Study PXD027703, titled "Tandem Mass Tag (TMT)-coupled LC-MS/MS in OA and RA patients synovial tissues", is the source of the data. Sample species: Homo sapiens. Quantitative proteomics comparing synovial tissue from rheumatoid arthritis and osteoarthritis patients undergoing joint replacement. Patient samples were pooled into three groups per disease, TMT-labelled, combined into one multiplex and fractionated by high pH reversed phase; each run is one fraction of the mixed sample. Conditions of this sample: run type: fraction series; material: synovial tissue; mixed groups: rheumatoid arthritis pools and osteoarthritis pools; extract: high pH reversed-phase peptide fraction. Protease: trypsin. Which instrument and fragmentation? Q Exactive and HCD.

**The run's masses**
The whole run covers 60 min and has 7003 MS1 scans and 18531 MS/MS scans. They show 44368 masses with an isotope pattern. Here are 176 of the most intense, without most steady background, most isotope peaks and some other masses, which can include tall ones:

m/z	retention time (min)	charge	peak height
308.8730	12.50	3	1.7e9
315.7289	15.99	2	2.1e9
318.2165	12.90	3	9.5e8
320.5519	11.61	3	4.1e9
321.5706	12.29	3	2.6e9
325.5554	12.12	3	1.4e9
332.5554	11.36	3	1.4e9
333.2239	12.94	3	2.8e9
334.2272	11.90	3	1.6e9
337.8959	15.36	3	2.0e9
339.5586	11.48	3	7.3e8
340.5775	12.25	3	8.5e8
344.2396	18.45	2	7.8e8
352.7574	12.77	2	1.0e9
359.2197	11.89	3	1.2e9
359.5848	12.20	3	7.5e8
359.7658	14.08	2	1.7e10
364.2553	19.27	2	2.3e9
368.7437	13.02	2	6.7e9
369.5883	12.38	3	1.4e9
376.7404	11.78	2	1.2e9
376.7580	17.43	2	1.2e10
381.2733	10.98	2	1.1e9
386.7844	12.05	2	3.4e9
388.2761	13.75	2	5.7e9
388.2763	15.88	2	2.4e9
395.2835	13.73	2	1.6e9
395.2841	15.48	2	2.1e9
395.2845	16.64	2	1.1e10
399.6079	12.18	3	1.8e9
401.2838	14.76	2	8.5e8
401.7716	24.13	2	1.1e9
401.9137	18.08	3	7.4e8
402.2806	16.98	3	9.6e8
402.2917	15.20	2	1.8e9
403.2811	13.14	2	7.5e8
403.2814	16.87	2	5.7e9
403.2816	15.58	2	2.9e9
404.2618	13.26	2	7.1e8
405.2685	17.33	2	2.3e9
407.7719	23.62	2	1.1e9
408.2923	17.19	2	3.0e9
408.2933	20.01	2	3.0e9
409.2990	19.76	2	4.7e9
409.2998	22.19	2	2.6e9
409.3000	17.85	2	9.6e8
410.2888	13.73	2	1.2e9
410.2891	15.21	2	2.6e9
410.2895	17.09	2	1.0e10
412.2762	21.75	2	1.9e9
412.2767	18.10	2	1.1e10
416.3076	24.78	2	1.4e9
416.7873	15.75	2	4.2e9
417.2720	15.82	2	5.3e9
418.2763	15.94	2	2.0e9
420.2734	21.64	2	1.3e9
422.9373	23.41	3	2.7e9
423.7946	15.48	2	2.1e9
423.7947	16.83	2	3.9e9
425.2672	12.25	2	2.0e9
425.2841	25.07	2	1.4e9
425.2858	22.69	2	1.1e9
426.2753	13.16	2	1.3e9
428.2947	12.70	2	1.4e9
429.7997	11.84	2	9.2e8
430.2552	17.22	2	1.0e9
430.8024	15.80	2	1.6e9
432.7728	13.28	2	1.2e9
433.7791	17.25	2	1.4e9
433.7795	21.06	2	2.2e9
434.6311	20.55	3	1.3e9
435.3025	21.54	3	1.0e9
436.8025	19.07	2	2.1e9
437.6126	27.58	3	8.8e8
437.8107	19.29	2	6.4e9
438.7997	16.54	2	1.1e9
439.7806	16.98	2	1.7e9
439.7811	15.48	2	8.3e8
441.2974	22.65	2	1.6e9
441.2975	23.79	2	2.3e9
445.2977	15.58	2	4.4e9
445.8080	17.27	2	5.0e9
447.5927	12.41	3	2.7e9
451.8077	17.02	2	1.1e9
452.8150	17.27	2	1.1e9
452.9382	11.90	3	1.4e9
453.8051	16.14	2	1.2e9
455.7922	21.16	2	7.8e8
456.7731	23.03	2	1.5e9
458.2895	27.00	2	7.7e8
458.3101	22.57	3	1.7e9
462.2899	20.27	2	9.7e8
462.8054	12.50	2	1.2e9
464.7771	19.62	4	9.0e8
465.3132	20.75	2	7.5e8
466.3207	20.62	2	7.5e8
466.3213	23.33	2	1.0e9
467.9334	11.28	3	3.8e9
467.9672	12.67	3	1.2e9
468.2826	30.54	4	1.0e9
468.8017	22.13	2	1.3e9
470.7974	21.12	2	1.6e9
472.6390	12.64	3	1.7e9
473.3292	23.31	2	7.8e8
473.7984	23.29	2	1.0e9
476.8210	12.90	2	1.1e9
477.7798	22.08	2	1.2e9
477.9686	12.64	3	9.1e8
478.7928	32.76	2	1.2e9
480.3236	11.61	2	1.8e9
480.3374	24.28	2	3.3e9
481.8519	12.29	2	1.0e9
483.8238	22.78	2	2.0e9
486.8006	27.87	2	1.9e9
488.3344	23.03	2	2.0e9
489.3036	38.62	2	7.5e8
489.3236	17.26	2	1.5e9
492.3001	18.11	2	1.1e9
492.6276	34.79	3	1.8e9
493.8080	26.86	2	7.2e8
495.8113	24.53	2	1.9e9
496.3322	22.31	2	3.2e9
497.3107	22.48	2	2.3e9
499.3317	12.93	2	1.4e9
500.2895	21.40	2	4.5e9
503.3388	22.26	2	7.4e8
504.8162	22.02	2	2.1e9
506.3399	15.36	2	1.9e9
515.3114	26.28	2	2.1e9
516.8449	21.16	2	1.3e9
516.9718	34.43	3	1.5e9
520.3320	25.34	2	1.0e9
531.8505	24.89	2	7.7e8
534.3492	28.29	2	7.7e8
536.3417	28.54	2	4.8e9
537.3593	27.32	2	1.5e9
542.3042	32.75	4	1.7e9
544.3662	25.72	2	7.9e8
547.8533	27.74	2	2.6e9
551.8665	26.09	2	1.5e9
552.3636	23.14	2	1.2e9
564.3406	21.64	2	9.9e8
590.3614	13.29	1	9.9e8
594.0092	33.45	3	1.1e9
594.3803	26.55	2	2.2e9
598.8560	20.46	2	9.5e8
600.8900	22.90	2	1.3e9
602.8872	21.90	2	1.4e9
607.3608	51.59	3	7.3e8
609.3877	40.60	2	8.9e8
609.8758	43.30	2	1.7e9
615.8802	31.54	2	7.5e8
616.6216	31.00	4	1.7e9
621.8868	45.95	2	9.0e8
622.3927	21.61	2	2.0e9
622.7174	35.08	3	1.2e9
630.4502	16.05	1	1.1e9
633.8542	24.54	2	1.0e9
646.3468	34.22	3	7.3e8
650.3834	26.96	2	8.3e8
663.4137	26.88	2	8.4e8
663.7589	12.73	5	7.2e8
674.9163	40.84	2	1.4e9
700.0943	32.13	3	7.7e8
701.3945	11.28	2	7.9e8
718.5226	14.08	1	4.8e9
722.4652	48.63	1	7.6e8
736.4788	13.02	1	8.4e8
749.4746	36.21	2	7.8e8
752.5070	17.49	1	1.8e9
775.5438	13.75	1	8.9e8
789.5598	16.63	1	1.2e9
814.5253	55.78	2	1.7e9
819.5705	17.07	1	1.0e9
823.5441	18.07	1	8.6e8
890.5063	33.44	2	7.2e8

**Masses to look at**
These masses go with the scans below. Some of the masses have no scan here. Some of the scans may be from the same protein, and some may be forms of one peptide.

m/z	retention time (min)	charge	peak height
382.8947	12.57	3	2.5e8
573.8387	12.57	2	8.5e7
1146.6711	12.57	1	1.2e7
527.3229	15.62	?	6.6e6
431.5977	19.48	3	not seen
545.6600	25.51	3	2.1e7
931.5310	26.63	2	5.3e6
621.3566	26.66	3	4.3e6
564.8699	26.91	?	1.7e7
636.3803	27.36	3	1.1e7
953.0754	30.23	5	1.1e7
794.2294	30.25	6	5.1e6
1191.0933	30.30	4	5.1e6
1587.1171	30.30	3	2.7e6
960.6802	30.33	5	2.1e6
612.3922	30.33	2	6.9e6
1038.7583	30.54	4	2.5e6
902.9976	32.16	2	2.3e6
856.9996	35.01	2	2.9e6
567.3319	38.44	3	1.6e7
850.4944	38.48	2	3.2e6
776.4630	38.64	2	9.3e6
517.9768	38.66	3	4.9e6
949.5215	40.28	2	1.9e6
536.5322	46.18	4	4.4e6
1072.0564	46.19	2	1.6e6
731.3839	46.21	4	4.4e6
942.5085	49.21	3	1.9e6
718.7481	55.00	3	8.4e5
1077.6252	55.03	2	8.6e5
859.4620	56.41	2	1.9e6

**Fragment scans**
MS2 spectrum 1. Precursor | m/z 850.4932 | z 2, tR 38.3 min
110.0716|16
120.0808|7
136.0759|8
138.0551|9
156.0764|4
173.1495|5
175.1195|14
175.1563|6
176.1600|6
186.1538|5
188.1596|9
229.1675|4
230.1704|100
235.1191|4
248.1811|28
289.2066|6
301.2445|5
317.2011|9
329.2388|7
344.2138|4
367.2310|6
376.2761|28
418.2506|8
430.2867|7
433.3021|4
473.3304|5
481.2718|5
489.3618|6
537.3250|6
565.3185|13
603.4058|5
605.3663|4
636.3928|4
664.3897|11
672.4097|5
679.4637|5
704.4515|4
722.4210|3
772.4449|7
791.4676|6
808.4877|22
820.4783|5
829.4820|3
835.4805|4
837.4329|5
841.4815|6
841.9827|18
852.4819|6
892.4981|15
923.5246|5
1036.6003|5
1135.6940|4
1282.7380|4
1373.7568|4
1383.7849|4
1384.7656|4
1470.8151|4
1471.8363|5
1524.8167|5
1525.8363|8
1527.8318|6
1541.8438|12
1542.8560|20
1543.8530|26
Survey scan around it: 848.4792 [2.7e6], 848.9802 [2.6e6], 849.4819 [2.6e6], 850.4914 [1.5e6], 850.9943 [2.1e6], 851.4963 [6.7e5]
Top hit: (tmt)-STFVLDEFK(tmt)R (0.99)
Protein: Elongation factor 1-gamma (EEF1G, P26641)
Assigned peaks: intact tag = 230.1704 | y4+ = 808.4877 | p-NH3++ = 841.9827 | b6+ = 892.4981 | y1+ = 175.1195 | b3+ = 565.3185 | b4+ = 664.3897 | b1+ = 317.2011 | b2+ = 418.2506 | imm F = 120.0808 | p-H2O++ = 841.4815 | a3+ = 537.3250 | y4-NH3+ = 791.4676 | a1+ = 289.2066 | y6+ = 1036.6003 | y5+ = 923.5246 | a4+ = 636.3928 | y9+ = 1383.7849 | y8+ = 1282.7380

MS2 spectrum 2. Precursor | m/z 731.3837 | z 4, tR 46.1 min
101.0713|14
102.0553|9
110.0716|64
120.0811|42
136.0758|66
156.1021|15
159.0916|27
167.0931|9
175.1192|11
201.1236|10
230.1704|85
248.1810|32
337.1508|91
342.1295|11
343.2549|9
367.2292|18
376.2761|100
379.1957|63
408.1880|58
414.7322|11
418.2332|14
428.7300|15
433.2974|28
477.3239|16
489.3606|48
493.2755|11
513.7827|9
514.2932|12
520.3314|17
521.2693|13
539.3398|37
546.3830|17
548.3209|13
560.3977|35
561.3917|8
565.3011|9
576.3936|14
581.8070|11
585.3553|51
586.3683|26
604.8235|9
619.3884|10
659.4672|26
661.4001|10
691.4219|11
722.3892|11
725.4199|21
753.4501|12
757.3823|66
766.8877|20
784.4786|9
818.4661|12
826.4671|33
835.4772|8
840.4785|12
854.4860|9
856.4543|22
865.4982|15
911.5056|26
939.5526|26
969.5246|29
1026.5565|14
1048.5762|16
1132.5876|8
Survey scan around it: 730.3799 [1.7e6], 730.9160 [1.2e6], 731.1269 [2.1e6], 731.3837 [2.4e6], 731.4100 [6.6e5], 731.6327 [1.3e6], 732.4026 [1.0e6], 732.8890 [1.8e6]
Top hit: (tmt)-HFAGDVLGYVTPWNSHGYDVTK(tmt) selected as M+1 (0.99)
Protein: Chitinase domain-containing protein 1 (CHID1, Q9BWS9)
Assigned peaks: y1+ = 376.2761 | intact tag = 230.1704 | imm Y = 136.0758 | b5+ = 757.3823 | imm H = 110.0716 | b5++ = 379.1957 | imm F = 120.0811 | b7+ = 969.5246 | imm W = 159.0916 | y6+ = 911.5056 | b6+ = 856.4543 | y11++ = 766.8877 | b1+ = 367.2292 | y2+ = 477.3239 | y7+ = 1048.5762 | b6++ = 428.7300 | b8+ = 1026.5565 | y3+ = 576.3936 | b2+ = 514.2932 | y17+++ = 722.3892 | y4+ = 691.4219 | internal VT = 201.1236 | y5+ = 854.4860 | b8++ = 513.7827

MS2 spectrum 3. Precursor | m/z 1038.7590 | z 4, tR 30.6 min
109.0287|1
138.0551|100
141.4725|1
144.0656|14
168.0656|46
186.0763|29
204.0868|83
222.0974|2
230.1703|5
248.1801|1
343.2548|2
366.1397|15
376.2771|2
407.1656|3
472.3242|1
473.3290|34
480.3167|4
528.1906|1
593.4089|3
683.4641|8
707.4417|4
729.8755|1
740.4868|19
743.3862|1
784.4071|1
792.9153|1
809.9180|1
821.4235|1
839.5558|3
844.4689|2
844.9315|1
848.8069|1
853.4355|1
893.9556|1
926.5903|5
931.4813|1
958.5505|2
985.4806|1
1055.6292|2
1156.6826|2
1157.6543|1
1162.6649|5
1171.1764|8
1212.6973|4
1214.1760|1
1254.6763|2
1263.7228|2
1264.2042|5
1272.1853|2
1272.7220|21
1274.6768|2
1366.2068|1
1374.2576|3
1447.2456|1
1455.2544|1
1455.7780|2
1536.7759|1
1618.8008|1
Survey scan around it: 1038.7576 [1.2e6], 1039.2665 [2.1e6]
Top hit: (tmt)-LHINHNNLTESVGPLPK(tmt) with an N-glycan of about 1810 Da, composition not settled, taking the precursor as the M+1 isotope peak (0.90)
Protein: Lumican (LUM, P51884)
Assigned peaks: oxonium HexNAc fragment = 138.0551 | oxonium HexNAc = 204.0868 | oxonium HexNAc-2H2O = 168.0656 | y2+ = 473.3290 | oxonium HexNAc-H2O = 186.0763 | Y1++ = 1272.7220 | y5+ = 740.4868 | oxonium HexHexNAc = 366.1397 | oxonium HexNAc fragment = 144.0656 | y4+ = 683.4641 | Y0++ = 1171.1764 | intact tag = 230.1703 | y7+ = 926.5903 | b2+ = 480.3167 | b4+ = 707.4417 | Y2++ = 1374.2576 | y6+ = 839.5558 | y9+ = 1156.6826 | y8+ = 1055.6292 | y1+ = 376.2771 | b6+ = 958.5505 | b1+ = 343.2548 | Y1+++ = 848.8069 | b13-NH3++ = 821.4235 | b12-NH3++ = 792.9153 | b11-NH3++ = 743.3862 | oxonium Hex2HexNAc = 528.1906

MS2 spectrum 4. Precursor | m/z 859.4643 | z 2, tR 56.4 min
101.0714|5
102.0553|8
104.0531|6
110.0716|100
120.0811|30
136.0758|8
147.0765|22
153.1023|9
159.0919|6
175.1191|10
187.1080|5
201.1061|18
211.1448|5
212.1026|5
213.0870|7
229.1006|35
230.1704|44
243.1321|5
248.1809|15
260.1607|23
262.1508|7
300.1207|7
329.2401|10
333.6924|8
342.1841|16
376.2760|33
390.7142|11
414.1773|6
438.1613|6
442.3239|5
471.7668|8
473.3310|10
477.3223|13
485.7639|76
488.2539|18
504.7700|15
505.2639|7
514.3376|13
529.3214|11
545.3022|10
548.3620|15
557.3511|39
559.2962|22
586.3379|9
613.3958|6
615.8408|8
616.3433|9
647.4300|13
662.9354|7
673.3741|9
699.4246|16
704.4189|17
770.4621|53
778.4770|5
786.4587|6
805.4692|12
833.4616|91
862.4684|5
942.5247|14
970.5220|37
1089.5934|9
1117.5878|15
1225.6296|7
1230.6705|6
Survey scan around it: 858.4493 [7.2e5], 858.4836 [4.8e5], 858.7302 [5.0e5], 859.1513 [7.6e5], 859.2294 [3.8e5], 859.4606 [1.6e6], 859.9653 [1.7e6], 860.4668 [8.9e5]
Top hit: (tmt)-VLDFEHFLPMLQ (0.99)
Protein: Myosin light polypeptide 6 (MYL6, P60660)
Assigned peaks: imm H = 110.0716 | b5+ = 833.4616 | b6++ = 485.7639 | intact tag = 230.1704 | b3+ = 557.3511 | b6+ = 970.5220 | internal PM = 229.1006 | imm F = 120.0811 | y2+ = 260.1607 | b7++ = 559.2962 | y1+ = 147.0765 | y4+ = 488.2539 | internal PM-CO = 201.1061 | b4+ = 704.4189 | internal LPM = 342.1841 | b7+ = 1117.5878 | a6+ = 942.5247 | a5+ = 805.4692 | b1+ = 329.2401 | b8++ M+1 = 616.3433 | a7+ = 1089.5934 | b8++ = 615.8408 | imm E = 102.0553 | b8+ = 1230.6705 | internal FEH = 414.1773 | imm M = 104.0531 | imm Q = 101.0714 | y2-NH3+ = 243.1321 | b2+ = 442.3239 | internal LP = 211.1448

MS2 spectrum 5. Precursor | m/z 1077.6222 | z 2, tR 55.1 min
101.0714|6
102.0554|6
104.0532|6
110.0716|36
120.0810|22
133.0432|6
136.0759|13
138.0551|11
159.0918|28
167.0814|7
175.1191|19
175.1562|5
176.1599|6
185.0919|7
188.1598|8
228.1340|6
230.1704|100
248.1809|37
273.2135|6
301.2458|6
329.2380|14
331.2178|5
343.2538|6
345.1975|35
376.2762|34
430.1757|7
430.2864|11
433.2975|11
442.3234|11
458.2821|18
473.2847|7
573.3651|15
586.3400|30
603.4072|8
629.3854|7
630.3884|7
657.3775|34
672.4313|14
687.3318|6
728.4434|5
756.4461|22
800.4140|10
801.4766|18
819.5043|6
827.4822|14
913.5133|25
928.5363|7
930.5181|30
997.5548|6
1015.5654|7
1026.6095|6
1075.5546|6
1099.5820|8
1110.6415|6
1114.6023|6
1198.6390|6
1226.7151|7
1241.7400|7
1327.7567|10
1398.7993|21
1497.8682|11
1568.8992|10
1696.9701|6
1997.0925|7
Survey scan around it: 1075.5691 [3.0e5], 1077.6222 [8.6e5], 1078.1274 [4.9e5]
Top hit: (tmt)-DIQAVATSLLPLTEANLR (0.99)
Protein: Shiftless antiviral inhibitor of ribosomal frameshifting protein (SHFL, Q9NUL5)
Assigned peaks: intact tag = 230.1704 | b1+ = 345.1975 | b4+ = 657.3775 | b3+ = 586.3400 | y8+ = 913.5133 | b5+ = 756.4461 | y13+ = 1398.7993 | y1+ = 175.1191 | b2+ = 458.2821 | b6+ = 827.4822 | a2+ = 430.2864 | y14+ = 1497.8682 | y15+ = 1568.8992 | y12+ = 1327.7567 | b10+ = 1241.7400 | y11+ = 1226.7151 | b7+ = 928.5363 | y4+ = 473.2847 | b8+ = 1015.5654 | a4+ = 629.3854 | y9+ = 1026.6095 | b9-H2O+ = 1110.6415 | b8-H2O+ = 997.5548 | y16+ = 1696.9701 | imm E = 102.0554 | imm Q = 101.0714

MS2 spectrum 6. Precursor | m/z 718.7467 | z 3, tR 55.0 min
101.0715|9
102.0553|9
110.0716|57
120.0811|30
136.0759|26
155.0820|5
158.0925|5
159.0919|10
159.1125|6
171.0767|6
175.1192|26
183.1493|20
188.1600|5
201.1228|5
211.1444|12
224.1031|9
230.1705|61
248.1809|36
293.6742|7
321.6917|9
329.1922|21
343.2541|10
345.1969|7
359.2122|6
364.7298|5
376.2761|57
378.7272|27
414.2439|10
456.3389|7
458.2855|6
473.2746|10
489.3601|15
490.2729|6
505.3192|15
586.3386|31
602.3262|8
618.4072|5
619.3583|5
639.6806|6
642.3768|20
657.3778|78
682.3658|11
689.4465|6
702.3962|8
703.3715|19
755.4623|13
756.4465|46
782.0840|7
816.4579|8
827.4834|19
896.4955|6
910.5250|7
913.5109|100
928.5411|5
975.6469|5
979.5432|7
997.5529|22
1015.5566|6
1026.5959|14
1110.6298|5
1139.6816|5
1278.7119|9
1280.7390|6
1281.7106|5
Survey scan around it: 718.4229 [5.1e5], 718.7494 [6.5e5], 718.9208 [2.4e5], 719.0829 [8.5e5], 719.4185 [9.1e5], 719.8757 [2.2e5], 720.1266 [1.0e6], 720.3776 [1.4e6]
The same neutral mass as scan 5, at another charge and at about the same time. Shared peaks include that scan's b3+, b4+, b5+, b6+, b8+, y1+, y8+ and y9+.
Top hit: (tmt)-DIQAVATSLLPLTEANLR (0.99)
Protein: Shiftless antiviral inhibitor of ribosomal frameshifting protein (SHFL, Q9NUL5)
Assigned peaks: y8+ = 913.5109 | b4+ = 657.3778 | intact tag = 230.1705 | b5+ = 756.4465 | b3+ = 586.3386 | y1+ = 175.1192 | b8-H2O+ = 997.5529 | internal LP-CO = 183.1493 | b6+ = 827.4834 | y6+ = 703.3715 | y9+ = 1026.5959 | internal LP = 211.1444 | imm E = 102.0553 | imm Q = 101.0715 | y7+ = 816.4579 | y5+ = 602.3262 | b1+ = 345.1969 | b7-H2O+ = 910.5250 | b2+ = 458.2855 | b8+ = 1015.5566 | internal SL = 201.1228 | y1-NH3+ = 158.0925 | y10+ = 1139.6816 | b9-H2O+ = 1110.6298

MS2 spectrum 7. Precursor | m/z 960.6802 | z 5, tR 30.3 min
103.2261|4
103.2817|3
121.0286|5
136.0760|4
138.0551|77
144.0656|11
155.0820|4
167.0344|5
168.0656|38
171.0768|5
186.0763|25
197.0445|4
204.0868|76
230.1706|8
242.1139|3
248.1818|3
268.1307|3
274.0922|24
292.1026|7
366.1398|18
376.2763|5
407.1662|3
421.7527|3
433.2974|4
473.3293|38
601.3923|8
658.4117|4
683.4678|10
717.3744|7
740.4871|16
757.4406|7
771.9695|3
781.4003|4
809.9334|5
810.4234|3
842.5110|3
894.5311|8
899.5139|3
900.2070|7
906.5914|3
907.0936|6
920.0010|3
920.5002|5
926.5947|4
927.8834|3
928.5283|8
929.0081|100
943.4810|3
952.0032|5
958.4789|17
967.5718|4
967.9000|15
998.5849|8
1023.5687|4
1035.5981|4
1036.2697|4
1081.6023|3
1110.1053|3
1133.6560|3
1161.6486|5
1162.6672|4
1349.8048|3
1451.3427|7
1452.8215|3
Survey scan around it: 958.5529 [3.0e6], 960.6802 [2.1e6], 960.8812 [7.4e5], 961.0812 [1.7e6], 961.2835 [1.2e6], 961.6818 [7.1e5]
Top hit: (tmt)-K(tmt)LHINHNNLTESVGPLPK(tmt) carrying about 2101 Da of N-glycan of unsettled composition (0.90)
Protein: Lumican (LUM, P51884)
Assigned peaks: oxonium HexNAc fragment = 138.0551 | oxonium HexNAc = 204.0868 | oxonium HexNAc-2H2O = 168.0656 | y2+ = 473.3293 | oxonium HexNAc-H2O = 186.0763 | oxonium NeuAc-H2O = 274.0922 | oxonium HexHexNAc = 366.1398 | y5+ = 740.4871 | Y1+++ = 967.9000 | oxonium HexNAc fragment = 144.0656 | y4+ = 683.4678 | b6++ = 601.3923 | intact tag = 230.1706 | Y1++ = 1451.3427 | Y0+++ = 900.2070 | oxonium NeuAc = 292.1026 | y1+ = 376.2763 | internal GP = 155.0820 | b7++ = 658.4117 | y7+ = 926.5947 | Y2+++ = 1035.5981 | Y0++ = 1349.8048 | b9++ = 771.9695

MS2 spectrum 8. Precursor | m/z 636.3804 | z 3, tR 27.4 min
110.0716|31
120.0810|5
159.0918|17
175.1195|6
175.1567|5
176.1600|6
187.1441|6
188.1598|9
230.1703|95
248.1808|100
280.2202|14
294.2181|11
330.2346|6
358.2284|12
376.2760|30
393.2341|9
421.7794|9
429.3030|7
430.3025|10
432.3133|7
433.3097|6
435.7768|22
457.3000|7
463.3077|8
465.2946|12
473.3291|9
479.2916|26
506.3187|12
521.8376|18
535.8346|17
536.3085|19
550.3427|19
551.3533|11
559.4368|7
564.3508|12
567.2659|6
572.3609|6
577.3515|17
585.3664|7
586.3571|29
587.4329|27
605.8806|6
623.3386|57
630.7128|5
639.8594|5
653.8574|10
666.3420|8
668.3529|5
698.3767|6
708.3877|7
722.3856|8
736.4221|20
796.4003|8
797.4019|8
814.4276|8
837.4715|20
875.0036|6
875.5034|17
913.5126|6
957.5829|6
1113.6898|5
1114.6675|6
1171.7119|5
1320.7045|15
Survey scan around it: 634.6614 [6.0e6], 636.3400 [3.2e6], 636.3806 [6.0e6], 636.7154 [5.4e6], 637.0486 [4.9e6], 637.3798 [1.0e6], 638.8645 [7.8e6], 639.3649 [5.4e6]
Top hit: (tmt)-QVK(tmt)EN(deam)LLSC(cam)K(tmt) (0.90)
Protein: Exocyst complex component 4 (EXOC4, Q96A65)
Assigned peaks: intact tag = 230.1703 | y3+ = 623.3386 | y1+ = 376.2760 | b6++ = 586.3571 | y4+ = 736.4221 | y2+ = 536.3085 | b6-H2O++ = 577.3515 | b1+ = 358.2284 | b2+ = 457.3000 | a2+ = 429.3030 | a1+ = 330.2346 | p-NH3+++ = 630.7128 | b6+ = 1171.7119

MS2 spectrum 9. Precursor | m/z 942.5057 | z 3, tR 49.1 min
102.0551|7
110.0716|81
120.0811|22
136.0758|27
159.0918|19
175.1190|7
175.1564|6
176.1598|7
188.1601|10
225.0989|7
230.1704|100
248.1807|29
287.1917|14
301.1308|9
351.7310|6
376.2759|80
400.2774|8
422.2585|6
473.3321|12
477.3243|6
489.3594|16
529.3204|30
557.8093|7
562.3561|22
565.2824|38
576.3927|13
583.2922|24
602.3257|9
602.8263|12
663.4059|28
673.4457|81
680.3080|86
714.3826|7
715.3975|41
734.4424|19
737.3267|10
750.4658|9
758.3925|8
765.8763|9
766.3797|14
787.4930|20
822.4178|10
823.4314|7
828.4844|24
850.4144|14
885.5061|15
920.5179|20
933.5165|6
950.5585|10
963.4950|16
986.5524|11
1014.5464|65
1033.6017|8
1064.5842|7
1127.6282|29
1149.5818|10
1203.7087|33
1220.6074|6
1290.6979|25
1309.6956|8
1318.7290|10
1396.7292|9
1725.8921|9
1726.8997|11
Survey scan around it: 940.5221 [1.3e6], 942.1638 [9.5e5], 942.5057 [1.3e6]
Top hit: (tmt)-GLEWIGEIYHSGSTNYNPSLK(tmt) selected as M+2 (0.90)
Protein: Immunoglobulin heavy variable 4-4 (IGHV4-4, A0A075B6R2)
Assigned peaks: intact tag = 230.1704 | y4+ = 673.4457 | imm H = 110.0716 | y1+ = 376.2759 | b7+ = 1014.5464 | b4+ = 715.3975 | b3+ = 529.3204 | b8+ = 1127.6282 | imm Y = 136.0758 | b9+ = 1290.6979 | b5+ = 828.4844 | y5+ = 787.4930 | imm W = 159.0918 | y2+ = 489.3594 | b6+ = 885.5061 | b1+ = 287.1917 | y3+ = 576.3927 | a7+ = 986.5524 | y6+ = 950.5585 | y11+ = 1396.7292 | internal YH = 301.1308 | y10+ = 1309.6956 | y12-H2O++ = 758.3925 | b2+ = 400.2774 | imm E = 102.0551 | internal HS = 225.0989 | b10++ = 714.3826 | y7+ = 1064.5842 | y6-NH3+ = 933.5165

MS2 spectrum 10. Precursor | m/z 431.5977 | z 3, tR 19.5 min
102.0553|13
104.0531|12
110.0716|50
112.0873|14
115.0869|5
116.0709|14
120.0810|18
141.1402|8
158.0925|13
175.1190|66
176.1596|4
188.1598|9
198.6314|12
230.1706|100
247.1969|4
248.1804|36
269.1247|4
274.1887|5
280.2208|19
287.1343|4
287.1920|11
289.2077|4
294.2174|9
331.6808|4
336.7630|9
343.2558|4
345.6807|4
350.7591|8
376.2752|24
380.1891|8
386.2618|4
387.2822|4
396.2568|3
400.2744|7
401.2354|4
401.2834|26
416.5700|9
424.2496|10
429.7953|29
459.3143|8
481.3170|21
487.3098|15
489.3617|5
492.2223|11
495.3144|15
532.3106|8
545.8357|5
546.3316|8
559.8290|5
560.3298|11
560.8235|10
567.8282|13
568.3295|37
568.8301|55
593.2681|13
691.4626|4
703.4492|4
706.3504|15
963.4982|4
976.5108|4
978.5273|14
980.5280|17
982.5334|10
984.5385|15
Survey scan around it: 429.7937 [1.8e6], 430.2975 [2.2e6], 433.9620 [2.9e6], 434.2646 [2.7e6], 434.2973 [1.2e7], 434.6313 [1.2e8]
Top hit: (tmt)-K(tmt)LTGMER (0.99)
Protein: Spectrin beta chain, non-erythrocytic 1 (SPTBN1, Q01082)
Assigned peaks: intact tag = 230.1706 | y1+ = 175.1190 | b4++ = 429.7953 | b3++ = 401.2834 | y6+ = 706.3504 | b5++ = 495.3144 | imm R-NH3 = 112.0873 | imm E = 102.0553 | y1-NH3+ = 158.0925 | y5+ = 593.2681 | imm M = 104.0531 | y4+ = 492.2223 | b1++ = 294.2174 | b2++ = 350.7591 | b6++ = 559.8290 | y2-NH3+ = 287.1343

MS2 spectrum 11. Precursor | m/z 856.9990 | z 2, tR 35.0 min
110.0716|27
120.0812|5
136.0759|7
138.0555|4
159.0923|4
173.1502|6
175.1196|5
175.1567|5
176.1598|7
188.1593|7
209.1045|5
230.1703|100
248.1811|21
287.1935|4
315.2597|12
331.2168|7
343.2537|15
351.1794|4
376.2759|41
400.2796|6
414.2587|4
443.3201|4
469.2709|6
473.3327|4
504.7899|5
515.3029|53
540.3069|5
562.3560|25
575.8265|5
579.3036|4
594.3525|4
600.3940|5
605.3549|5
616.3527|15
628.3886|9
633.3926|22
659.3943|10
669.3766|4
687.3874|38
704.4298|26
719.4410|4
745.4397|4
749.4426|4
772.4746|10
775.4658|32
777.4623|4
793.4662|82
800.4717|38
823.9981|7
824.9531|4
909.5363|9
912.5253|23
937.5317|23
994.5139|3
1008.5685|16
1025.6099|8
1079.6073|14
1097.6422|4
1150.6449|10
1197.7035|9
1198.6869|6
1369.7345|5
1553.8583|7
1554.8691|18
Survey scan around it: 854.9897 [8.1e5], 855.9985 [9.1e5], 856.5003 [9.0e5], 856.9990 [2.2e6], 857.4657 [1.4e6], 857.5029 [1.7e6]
Top hit: (tmt)-LGDTALHAAAWK(tmt) selected as M+1 (0.99)
Protein: Osteoclast-stimulating factor 1 (OSTF1, Q92882)
Assigned peaks: intact tag = 230.1703 | b3+ = 515.3029 | y1+ = 376.2759 | b6+ = 800.4717 | b5+ = 687.3874 | y5+ = 775.4658 | imm H = 110.0716 | y4+ = 704.4298 | y2+ = 562.3560 | b7+ = 937.5317 | y6+ = 912.5253 | y3+ = 633.3926 | b8+ = 1008.5685 | b4+ = 616.3527 | b1+ = 343.2537 | b9+ = 1079.6073 | a1+ = 315.2597 | a5+ = 659.3943 | b10+ = 1150.6449 | a6+ = 772.4746 | y9+ = 1197.7035 | a7+ = 909.5363 | y7+ = 1025.6099 | b7++ = 469.2709 | b2+ = 400.2796 | b8++ = 504.7899 | b9++ = 540.3069 | b10++ = 575.8265 | internal HA = 209.1045 | y11+ = 1369.7345 | internal HAAA = 351.1794 | imm W = 159.0923 | b5-H2O+ = 669.3766

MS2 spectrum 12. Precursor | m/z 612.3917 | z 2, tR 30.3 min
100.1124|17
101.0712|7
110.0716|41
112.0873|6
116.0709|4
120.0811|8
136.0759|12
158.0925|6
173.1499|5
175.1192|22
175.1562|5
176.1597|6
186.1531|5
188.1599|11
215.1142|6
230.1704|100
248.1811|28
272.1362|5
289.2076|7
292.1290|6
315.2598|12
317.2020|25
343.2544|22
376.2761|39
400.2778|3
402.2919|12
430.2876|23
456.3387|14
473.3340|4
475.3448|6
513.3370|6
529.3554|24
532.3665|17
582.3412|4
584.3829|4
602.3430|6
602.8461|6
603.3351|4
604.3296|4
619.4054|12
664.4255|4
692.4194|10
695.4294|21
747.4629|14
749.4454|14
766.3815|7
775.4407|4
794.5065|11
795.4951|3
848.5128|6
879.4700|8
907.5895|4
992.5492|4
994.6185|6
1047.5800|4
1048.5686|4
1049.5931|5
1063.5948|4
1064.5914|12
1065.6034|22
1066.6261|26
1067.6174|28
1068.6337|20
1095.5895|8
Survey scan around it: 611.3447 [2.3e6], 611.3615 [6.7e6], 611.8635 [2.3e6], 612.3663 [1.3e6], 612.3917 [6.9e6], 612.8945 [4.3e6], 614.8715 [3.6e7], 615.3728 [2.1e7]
Top hit: (tmt)-SIVYGVK(tmt) (0.99)
Protein: Shiftless antiviral inhibitor of ribosomal frameshifting protein (SHFL, Q9NUL5)
Assigned peaks: intact tag = 230.1704 | y1+ = 376.2761 | b1+ = 317.2020 | b3+ = 529.3554 | b2+ = 430.2876 | y4+ = 695.4294 | y3+ = 532.3665 | b5+ = 749.4454 | imm Y = 136.0759 | a2+ = 402.2919 | y5+ = 794.5065 | b4+ = 692.4194 | a1+ = 289.2076 | b6+ = 848.5128 | y2+ = 475.3448 | a4+ = 664.4255 | y6+ = 907.5895

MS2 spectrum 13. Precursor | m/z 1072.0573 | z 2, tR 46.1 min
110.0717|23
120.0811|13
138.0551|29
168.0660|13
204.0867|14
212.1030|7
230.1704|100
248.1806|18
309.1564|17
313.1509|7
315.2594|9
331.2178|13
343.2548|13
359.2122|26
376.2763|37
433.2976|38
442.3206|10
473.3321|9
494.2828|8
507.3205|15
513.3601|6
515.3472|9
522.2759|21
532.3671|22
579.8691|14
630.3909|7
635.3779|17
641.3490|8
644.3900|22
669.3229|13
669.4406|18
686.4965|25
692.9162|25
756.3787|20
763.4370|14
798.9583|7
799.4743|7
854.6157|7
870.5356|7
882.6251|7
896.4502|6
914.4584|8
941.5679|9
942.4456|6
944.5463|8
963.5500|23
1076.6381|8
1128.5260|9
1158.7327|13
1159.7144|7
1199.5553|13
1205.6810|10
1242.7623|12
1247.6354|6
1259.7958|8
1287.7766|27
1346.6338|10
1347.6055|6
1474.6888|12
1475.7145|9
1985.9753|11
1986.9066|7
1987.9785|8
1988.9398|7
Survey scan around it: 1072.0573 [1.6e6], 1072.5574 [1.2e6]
Top hit: (tmt)-EYFSWEGAFQHVGK(tmt) (0.99)
Protein: Elongation factor 1-gamma (EEF1G, P26641)
Assigned peaks: intact tag = 230.1704 | y2+ = 433.2976 | y1+ = 376.2763 | b1+ = 359.2122 | imm H = 110.0717 | y3+ = 532.3671 | b2+ = 522.2759 | b4+ = 756.3787 | imm F = 120.0811 | a1+ = 331.2178 | b8+ = 1199.5553 | b10+ = 1474.6888 | b9+ = 1346.6338 | b7+ = 1128.5260 | y3-NH3+ = 515.3472 | y6+ = 944.5463 | a3+ = 641.3490 | a2+ = 494.2828 | a5+ = 914.4584 | b5+ = 942.4456

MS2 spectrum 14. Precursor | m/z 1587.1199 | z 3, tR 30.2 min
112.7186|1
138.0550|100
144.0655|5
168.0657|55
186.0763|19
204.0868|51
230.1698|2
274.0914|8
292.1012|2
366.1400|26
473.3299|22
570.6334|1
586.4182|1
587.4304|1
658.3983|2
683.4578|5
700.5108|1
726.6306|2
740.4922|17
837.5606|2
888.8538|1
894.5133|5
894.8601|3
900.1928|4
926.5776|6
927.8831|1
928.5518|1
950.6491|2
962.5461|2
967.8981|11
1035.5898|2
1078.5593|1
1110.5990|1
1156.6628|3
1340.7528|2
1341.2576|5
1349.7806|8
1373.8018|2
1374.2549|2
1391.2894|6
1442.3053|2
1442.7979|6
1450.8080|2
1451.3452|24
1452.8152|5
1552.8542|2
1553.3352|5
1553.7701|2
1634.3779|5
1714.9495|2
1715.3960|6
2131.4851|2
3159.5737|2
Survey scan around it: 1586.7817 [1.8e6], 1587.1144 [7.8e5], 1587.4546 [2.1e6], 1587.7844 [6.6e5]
Top hit: (tmt)-K(tmt)LHINHNNLTESVGPLPK(tmt) plus an N-glycan near 2061 Da; its composition is open (0.90)
Protein: Lumican (LUM, P51884)
Assigned peaks: oxonium HexNAc fragment = 138.0550 | oxonium HexNAc-2H2O = 168.0657 | oxonium HexNAc = 204.0868 | oxonium HexHexNAc = 366.1400 | Y1++ = 1451.3452 | y2+ = 473.3299 | oxonium HexNAc-H2O = 186.0763 | y5+ = 740.4922 | Y1+++ = 967.8981 | Y0++ = 1349.7806 | y7+ = 926.5776 | oxonium HexNAc fragment = 144.0655 | y4+ = 683.4578 | Y0+++ = 900.1928 | y9+ = 1156.6628 | intact tag = 230.1698 | Y2++ = 1552.8542 | b3+ = 837.5606 | b7++ = 658.3983 | Y2+++ = 1035.5898 | b4+ = 950.6491 | Y4++ = 1714.9495 | b1+ = 587.4304 | b2+ = 700.5108 | y3+ = 586.4182

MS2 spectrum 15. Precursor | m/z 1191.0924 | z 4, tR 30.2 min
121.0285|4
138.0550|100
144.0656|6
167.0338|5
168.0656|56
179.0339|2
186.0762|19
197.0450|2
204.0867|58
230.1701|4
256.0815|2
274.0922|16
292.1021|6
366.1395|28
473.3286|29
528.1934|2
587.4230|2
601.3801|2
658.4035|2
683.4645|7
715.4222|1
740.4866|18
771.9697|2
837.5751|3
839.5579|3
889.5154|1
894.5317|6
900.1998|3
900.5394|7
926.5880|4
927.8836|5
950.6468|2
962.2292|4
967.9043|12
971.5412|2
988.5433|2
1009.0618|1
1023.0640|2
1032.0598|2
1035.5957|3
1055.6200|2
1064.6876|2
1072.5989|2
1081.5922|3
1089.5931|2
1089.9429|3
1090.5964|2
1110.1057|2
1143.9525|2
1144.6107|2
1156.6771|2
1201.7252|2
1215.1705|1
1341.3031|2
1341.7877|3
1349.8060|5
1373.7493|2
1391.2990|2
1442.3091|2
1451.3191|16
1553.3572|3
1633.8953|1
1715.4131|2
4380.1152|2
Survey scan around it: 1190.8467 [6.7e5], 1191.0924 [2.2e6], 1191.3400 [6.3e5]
Top hit: (tmt)-K(tmt)LHINHNNLTESVGPLPK(tmt), glycosylated (about 2061 Da of glycan, composition uncertain), taking the precursor as the M+2 isotope peak (0.90)
Protein: Lumican (LUM, P51884)
Assigned peaks: oxonium HexNAc fragment = 138.0550 | oxonium HexNAc = 204.0867 | oxonium HexNAc-2H2O = 168.0656 | y2+ = 473.3286 | oxonium HexHexNAc = 366.1395 | oxonium HexNAc-H2O = 186.0762 | y5+ = 740.4866 | Y1++ = 1451.3191 | Y1+++ = 967.9043 | y4+ = 683.4645 | Y0+++ M+1 = 900.5394 | oxonium HexNAc fragment = 144.0656 | Y0++ = 1349.8060 | intact tag = 230.1701 | y7+ = 926.5880 | Y0+++ = 900.1998 | Y2+++ = 1035.5957 | b3+ = 837.5751 | y6+ = 839.5579 | y9+ = 1156.6771 | b1+ = 587.4230 | b6++ = 601.3801 | y8+ = 1055.6200 | b7++ = 658.4035 | b4+ = 950.6468 | b5+ = 1064.6876 | Y3+++ = 1089.5931 | oxonium Hex2HexNAc = 528.1934 | b13-NH3++ = 971.5412 | b9++ = 771.9697 | Y3++ = 1633.8953 | b8++ = 715.4222

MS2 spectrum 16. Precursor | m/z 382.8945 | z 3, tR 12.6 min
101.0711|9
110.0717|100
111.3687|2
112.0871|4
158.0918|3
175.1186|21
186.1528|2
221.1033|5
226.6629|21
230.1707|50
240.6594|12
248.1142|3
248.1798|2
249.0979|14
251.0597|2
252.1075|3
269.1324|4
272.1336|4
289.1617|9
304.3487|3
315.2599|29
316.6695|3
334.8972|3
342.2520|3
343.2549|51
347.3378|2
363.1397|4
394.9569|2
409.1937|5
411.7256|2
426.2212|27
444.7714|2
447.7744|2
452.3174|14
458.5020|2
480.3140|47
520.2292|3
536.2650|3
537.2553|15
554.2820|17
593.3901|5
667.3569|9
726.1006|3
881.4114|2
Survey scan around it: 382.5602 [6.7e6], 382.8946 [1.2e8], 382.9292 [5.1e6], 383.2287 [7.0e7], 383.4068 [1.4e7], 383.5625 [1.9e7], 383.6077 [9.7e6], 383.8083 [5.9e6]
Top hit: (tmt)-IHLQHNR (0.99)
Protein: Lumican (LUM, P51884)
Assigned peaks: imm H = 110.0717 | b1+ = 343.2549 | intact tag = 230.1707 | b2+ = 480.3140 | a1+ = 315.2599 | y3+ = 426.2212 | y1+ = 175.1186 | y4+ = 554.2820 | y4-NH3+ = 537.2553 | a2+ = 452.3174 | b2++ = 240.6594 | imm Q = 101.0711 | y2+ = 289.1617 | y5+ = 667.3569 | b3+ = 593.3901 | y3-NH3+ = 409.1937 | imm R-NH3 = 112.0871 | y2-NH3+ = 272.1336 | y4-NH3++ = 269.1324 | y4-H2O+ = 536.2650 | internal HN = 252.1075 | y1-NH3+ = 158.0918

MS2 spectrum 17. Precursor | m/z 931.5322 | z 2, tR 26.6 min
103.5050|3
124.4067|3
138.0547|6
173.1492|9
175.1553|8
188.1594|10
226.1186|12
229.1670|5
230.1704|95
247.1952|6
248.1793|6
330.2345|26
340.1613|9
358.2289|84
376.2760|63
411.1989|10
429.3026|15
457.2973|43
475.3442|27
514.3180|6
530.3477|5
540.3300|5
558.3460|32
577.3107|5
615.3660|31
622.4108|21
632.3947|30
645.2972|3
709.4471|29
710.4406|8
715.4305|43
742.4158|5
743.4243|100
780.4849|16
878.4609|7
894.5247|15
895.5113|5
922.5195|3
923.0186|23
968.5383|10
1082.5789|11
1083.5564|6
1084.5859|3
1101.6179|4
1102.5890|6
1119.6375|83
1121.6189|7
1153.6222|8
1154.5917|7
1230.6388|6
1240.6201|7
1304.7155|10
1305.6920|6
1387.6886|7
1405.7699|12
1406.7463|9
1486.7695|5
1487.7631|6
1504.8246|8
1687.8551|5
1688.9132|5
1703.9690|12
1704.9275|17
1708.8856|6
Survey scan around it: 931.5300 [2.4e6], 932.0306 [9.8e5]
Top hit: (tmt)-QVTGQPQNASFVK(tmt) (0.99)
Protein: Torsin-1A-interacting protein 1 (TOR1AIP1, Q5JTV8)
Assigned peaks: b5+ = 743.4243 | intact tag = 230.1704 | b1+ = 358.2289 | y8+ = 1119.6375 | y1+ = 376.2760 | b2+ = 457.2973 | a5+ = 715.4305 | b3+ = 558.3460 | b4+ = 615.3660 | y4+ = 709.4471 | y2+ = 475.3442 | a1+ = 330.2345 | p-NH3++ = 923.0186 | y3+ = 622.4108 | y5+ = 780.4849 | a2+ = 429.3026 | y6+ = 894.5247 | y11+ = 1405.7699 | internal QP = 226.1186 | b8+ = 1082.5789 | y10+ = 1304.7155 | internal GQPQ = 411.1989 | b7+ = 968.5383 | internal PQN = 340.1613 | b9+ = 1153.6222 | y12+ = 1504.8246 | b3-H2O+ = 540.3300 | a3+ = 530.3477 | y8-H2O+ = 1101.6179 | p-H2O++ = 922.5195 | internal PQNASF = 645.2972

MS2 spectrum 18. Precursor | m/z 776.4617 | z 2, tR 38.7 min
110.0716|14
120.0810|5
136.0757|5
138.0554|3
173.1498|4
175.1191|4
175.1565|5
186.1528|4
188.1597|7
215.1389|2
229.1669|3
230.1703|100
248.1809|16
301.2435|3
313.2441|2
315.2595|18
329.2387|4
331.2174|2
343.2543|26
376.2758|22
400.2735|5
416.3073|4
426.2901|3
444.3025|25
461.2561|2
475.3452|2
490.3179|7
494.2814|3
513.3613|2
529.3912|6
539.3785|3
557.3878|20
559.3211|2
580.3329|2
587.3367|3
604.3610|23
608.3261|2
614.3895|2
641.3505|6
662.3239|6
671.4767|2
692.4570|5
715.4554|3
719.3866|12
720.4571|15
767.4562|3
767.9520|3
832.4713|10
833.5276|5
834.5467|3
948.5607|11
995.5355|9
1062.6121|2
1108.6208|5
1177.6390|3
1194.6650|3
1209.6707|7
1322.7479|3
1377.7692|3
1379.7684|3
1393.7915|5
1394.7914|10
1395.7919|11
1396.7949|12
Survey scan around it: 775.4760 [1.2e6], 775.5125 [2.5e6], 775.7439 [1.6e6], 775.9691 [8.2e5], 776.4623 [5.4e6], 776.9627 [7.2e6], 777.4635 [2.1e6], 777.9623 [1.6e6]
Top hit: (tmt)-LTLYLDNNK(tmt) (0.99)
Protein: Lumican (LUM, P51884)
Assigned peaks: intact tag = 230.1703 | b1+ = 343.2543 | b2+ = 444.3025 | y3+ = 604.3610 | y1+ = 376.2758 | b3+ = 557.3878 | a1+ = 315.2595 | b4+ = 720.4571 | y4+ = 719.3866 | b6+ = 948.5607 | y5+ = 832.4713 | y6+ = 995.5355 | y2+ = 490.3179 | y8+ = 1209.6707 | a3+ = 529.3912 | b5+ = 833.5276 | imm Y = 136.0757 | y7+ = 1108.6208 | a4+ = 692.4570 | a2+ = 416.3073 | b3-H2O+ = 539.3785 | p-NH3++ = 767.9520 | y3-NH3+ = 587.3367 | b2-H2O+ = 426.2901 | p-H2O++ = 767.4562 | b7+ = 1062.6121 | internal TL = 215.1389

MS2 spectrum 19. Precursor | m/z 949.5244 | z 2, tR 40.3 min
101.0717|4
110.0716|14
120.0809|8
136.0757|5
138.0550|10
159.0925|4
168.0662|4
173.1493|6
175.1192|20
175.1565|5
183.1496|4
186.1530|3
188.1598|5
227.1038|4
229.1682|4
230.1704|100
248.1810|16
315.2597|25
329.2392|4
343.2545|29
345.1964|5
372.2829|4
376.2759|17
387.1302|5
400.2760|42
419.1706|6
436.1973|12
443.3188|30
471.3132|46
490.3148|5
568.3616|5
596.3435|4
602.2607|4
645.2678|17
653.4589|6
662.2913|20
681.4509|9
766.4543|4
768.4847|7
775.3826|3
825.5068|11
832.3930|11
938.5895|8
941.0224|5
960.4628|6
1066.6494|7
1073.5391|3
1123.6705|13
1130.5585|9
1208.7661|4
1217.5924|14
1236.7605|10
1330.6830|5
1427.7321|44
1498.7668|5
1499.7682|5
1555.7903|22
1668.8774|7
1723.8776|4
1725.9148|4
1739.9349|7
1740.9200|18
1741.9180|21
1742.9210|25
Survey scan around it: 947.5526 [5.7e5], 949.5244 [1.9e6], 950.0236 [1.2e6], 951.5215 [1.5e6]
Top hit: (tmt)-LGAPLSGLQGLPEC(cam)TR (0.99)
Protein: PDZ and LIM domain protein 4 (PDLIM4, P50479)
Assigned peaks: intact tag = 230.1704 | b3+ = 471.3132 | y13+ = 1427.7321 | b2+ = 400.2760 | a3+ = 443.3188 | b1+ = 343.2545 | a1+ = 315.2597 | y15+ = 1555.7903 | y5+ = 662.2913 | y1+ = 175.1192 | y5-NH3+ = 645.2678 | y11+ = 1217.5924 | b10+ = 1123.6705 | y3+ = 436.1973 | b7+ = 825.5068 | y7+ = 832.3930 | b11+ = 1236.7605 | b5+ = 681.4509 | y10+ = 1130.5585 | b8+ = 938.5895 | b9+ = 1066.6494 | b6+ = 768.4847 | y3-NH3+ = 419.1706 | y8+ = 960.4628 | a5+ = 653.4589 | y14+ M+1 = 1499.7682 | y14+ = 1498.7668 | p-NH3++ = 941.0224 | b4+ = 568.3616 | y12+ = 1330.6830 | internal PLSGLQ = 596.3435 | a2+ = 372.2829 | imm Q = 101.0717 | internal PE = 227.1038 | y6+ = 775.3826 | y9+ = 1073.5391

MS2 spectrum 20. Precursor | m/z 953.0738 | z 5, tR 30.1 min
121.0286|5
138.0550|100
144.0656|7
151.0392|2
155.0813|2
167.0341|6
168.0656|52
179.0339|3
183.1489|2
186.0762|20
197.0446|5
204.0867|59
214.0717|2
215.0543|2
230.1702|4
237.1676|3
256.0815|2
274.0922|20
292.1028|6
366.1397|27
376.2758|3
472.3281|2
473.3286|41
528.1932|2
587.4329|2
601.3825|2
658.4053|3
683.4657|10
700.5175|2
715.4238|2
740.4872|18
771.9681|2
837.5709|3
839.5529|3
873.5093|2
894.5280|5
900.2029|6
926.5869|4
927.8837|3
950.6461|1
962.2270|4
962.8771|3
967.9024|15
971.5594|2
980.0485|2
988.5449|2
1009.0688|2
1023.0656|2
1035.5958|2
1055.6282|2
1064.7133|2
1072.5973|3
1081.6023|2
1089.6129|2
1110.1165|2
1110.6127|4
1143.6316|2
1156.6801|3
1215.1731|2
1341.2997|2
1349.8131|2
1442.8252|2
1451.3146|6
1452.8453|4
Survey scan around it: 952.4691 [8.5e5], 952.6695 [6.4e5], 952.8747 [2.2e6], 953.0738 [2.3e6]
Top hit: (tmt)-K(tmt)LHINHNNLTESVGPLPK(tmt), glycosylated (about 2061 Da of glycan, composition uncertain), taking the precursor as the M+2 isotope peak (0.90)
Protein: Lumican (LUM, P51884)
Assigned peaks: oxonium HexNAc fragment = 138.0550 | oxonium HexNAc = 204.0867 | oxonium HexNAc-2H2O = 168.0656 | y2+ = 473.3286 | oxonium HexHexNAc = 366.1397 | oxonium HexNAc-H2O = 186.0762 | y5+ = 740.4872 | Y1+++ = 967.9024 | y4+ = 683.4657 | oxonium HexNAc fragment = 144.0656 | Y0+++ = 900.2029 | y7+ = 926.5869 | intact tag = 230.1702 | y1+ = 376.2758 | b7++ = 658.4053 | y9+ = 1156.6801 | y6+ = 839.5529 | y2++ = 237.1676 | b3+ = 837.5709 | Y2+++ = 1035.5958 | y8+ = 1055.6282 | b6++ = 601.3825 | b8++ = 715.4238 | Y0++ = 1349.8131 | b1+ = 587.4329 | internal GP = 155.0813 | b9++ = 771.9681 | Y3+++ = 1089.6129 | oxonium Hex2HexNAc = 528.1932 | b2+ = 700.5175 | Y4+++ = 1143.6316 | b13-NH3++ = 971.5594 | b4+ = 950.6461

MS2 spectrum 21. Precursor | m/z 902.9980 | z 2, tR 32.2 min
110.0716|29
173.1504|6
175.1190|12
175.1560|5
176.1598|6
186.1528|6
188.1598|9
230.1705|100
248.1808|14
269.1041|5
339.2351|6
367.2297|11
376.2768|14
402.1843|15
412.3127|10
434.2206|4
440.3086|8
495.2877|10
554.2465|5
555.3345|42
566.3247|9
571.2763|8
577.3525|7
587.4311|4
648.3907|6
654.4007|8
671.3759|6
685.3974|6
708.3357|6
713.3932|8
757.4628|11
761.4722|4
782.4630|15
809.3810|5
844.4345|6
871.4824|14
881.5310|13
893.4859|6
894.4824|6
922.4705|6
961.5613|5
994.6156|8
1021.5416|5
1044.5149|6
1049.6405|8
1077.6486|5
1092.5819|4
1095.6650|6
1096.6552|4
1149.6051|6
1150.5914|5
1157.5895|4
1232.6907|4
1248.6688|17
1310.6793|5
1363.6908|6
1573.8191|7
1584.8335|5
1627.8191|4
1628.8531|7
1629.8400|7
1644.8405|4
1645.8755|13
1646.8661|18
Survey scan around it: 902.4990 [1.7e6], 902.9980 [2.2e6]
Top hit: (tmt)-HQAFMAELASNK(tmt) (0.99)
Protein: Spectrin beta chain, non-erythrocytic 1 (SPTBN1, Q01082)
Assigned peaks: intact tag = 230.1705 | imm H = 110.0716 | y1+ = 376.2768 | b1+ = 367.2297 | b2+ = 495.2877 | b3+ = 566.3247 | b4+ = 713.3932 | y3+ = 577.3525 | a1+ = 339.2351 | b7+ = 1044.5149 | b5+ = 844.4345 | p-NH3++ = 894.4824 | y4+ = 648.3907 | a4+ = 685.3974 | y7+ = 961.5613 | y5+ = 761.4722 | y8+ = 1092.5819 | b8+ = 1157.5895

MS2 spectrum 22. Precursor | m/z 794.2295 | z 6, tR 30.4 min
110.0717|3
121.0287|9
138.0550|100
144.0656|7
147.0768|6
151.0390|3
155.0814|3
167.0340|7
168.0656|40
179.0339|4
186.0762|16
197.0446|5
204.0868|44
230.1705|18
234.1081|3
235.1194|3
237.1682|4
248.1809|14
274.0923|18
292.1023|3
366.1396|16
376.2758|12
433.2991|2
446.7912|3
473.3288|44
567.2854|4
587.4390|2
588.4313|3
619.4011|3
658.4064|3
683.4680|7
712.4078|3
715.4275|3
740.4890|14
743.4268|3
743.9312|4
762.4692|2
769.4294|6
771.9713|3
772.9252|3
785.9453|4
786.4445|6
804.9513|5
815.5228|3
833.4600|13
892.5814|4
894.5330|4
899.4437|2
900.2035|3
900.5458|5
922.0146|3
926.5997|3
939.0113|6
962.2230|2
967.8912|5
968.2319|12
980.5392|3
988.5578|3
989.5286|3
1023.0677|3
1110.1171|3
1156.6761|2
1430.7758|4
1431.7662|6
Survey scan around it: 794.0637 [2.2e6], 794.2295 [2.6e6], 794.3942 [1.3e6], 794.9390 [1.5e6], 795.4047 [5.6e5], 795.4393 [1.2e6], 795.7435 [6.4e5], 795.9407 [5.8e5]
Top hit: (tmt)-K(tmt)LHINHNNLTESVGPLPK(tmt) plus an N-glycan near 2061 Da; its composition is open, taking the precursor as the M+1 isotope peak (0.90)
Protein: Lumican (LUM, P51884)
Assigned peaks: oxonium HexNAc fragment = 138.0550 | oxonium HexNAc = 204.0868 | y2+ = 473.3288 | oxonium HexNAc-2H2O = 168.0656 | intact tag = 230.1705 | oxonium HexNAc-H2O = 186.0762 | oxonium HexHexNAc = 366.1396 | y5+ = 740.4890 | Y1+++ M+1 = 968.2319 | y1+ = 376.2758 | oxonium HexNAc fragment = 144.0656 | y4+ = 683.4680 | Y1+++ = 967.8912 | Y0+++ M+1 = 900.5458 | y2++ = 237.1682 | internal GP = 155.0814 | b7++ = 658.4064 | b8++ = 715.4275 | y7+ = 926.5997 | b9++ = 771.9713 | imm H = 110.0717 | b12-NH3++ = 922.0146 | Y0+++ = 900.2035 | b1+ = 587.4390 | y9+ = 1156.6761

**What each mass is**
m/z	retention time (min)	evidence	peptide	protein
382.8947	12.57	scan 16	(tmt)-IHLQHNR	LUM
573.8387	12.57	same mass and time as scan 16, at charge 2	(tmt)-IHLQHNR	LUM
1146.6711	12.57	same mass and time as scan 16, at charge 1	(tmt)-IHLQHNR	LUM
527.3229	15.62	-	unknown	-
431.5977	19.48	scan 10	(tmt)-K(tmt)LTGMER	SPTBN1
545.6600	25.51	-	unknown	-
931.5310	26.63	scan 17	(tmt)-QVTGQPQNASFVK(tmt)	TOR1AIP1
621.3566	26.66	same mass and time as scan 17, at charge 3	(tmt)-QVTGQPQNASFVK(tmt)	TOR1AIP1
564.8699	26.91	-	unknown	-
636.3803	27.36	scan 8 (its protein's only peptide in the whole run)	(tmt)-QVK(tmt)EN(deam)LLSC(cam)K(tmt)	EXOC4 (rests on one peptide)
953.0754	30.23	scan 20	(tmt)-K(tmt)LHINHNNLTESVGPLPK(tmt) carrying about 2061 Da of N-glycan of unsettled composition, taking the precursor as the M+2 isotope peak	LUM
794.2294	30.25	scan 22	(tmt)-K(tmt)LHINHNNLTESVGPLPK(tmt), glycosylated (about 2061 Da of glycan, composition uncertain), taking the precursor as the M+1 isotope peak	LUM
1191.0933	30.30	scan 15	(tmt)-K(tmt)LHINHNNLTESVGPLPK(tmt) carrying about 2061 Da of N-glycan of unsettled composition, taking the precursor as the M+2 isotope peak	LUM
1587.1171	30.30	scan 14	(tmt)-K(tmt)LHINHNNLTESVGPLPK(tmt), glycosylated (about 2061 Da of glycan, composition uncertain)	LUM
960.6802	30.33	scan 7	(tmt)-K(tmt)LHINHNNLTESVGPLPK(tmt) with an N-glycan of about 2101 Da, composition not settled	LUM
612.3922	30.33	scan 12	(tmt)-SIVYGVK(tmt)	SHFL
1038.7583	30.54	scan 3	(tmt)-LHINHNNLTESVGPLPK(tmt), glycosylated (about 1810 Da of glycan, composition uncertain), taking the precursor as the M+1 isotope peak	LUM
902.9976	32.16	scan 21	(tmt)-HQAFMAELASNK(tmt)	SPTBN1
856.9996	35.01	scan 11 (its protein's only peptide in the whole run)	(tmt)-LGDTALHAAAWK(tmt) selected as M+1	OSTF1 (rests on one peptide)
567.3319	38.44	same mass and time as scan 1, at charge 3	(tmt)-STFVLDEFK(tmt)R	EEF1G
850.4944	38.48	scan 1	(tmt)-STFVLDEFK(tmt)R	EEF1G
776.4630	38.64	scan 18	(tmt)-LTLYLDNNK(tmt)	LUM
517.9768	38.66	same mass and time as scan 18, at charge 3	(tmt)-LTLYLDNNK(tmt)	LUM
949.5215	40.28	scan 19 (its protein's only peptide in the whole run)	(tmt)-LGAPLSGLQGLPEC(cam)TR	PDLIM4 (rests on one peptide)
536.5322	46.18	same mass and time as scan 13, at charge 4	(tmt)-EYFSWEGAFQHVGK(tmt)	EEF1G
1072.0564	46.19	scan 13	(tmt)-EYFSWEGAFQHVGK(tmt)	EEF1G
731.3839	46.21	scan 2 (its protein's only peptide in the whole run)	(tmt)-HFAGDVLGYVTPWNSHGYDVTK(tmt) selected as M+1	CHID1 (rests on one peptide)
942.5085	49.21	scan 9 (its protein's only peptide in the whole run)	(tmt)-GLEWIGEIYHSGSTNYNPSLK(tmt) selected as M+2	IGHV4-4 (rests on one peptide)
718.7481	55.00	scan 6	(tmt)-DIQAVATSLLPLTEANLR	SHFL
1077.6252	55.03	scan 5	(tmt)-DIQAVATSLLPLTEANLR	SHFL
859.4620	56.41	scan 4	(tmt)-VLDFEHFLPMLQ	MYL6

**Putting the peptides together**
- Scans 1 and 13: 2 peptides of Elongation factor 1-gamma (EEF1G, P26641). These scans cover residues 286-295 and 415-428 of its 437 residues.
- Scans 3, 7, 14, 15, 16, 18, 20 and 22: 4 peptides of Lumican (LUM, P51884). These scans cover residues 120-137, 164-170 and 208-216 of its 338 residues.
- Scans 5, 6 and 12: 2 peptides of Shiftless antiviral inhibitor of ribosomal frameshifting protein (SHFL, Q9NUL5). These scans cover residues 45-51 and 76-93 of its 291 residues.
- Scans 10 and 21: 2 peptides of Spectrin beta chain, non-erythrocytic 1 (SPTBN1, Q01082). These scans cover residues 997-1003 and 1316-1327 of its 2364 residues.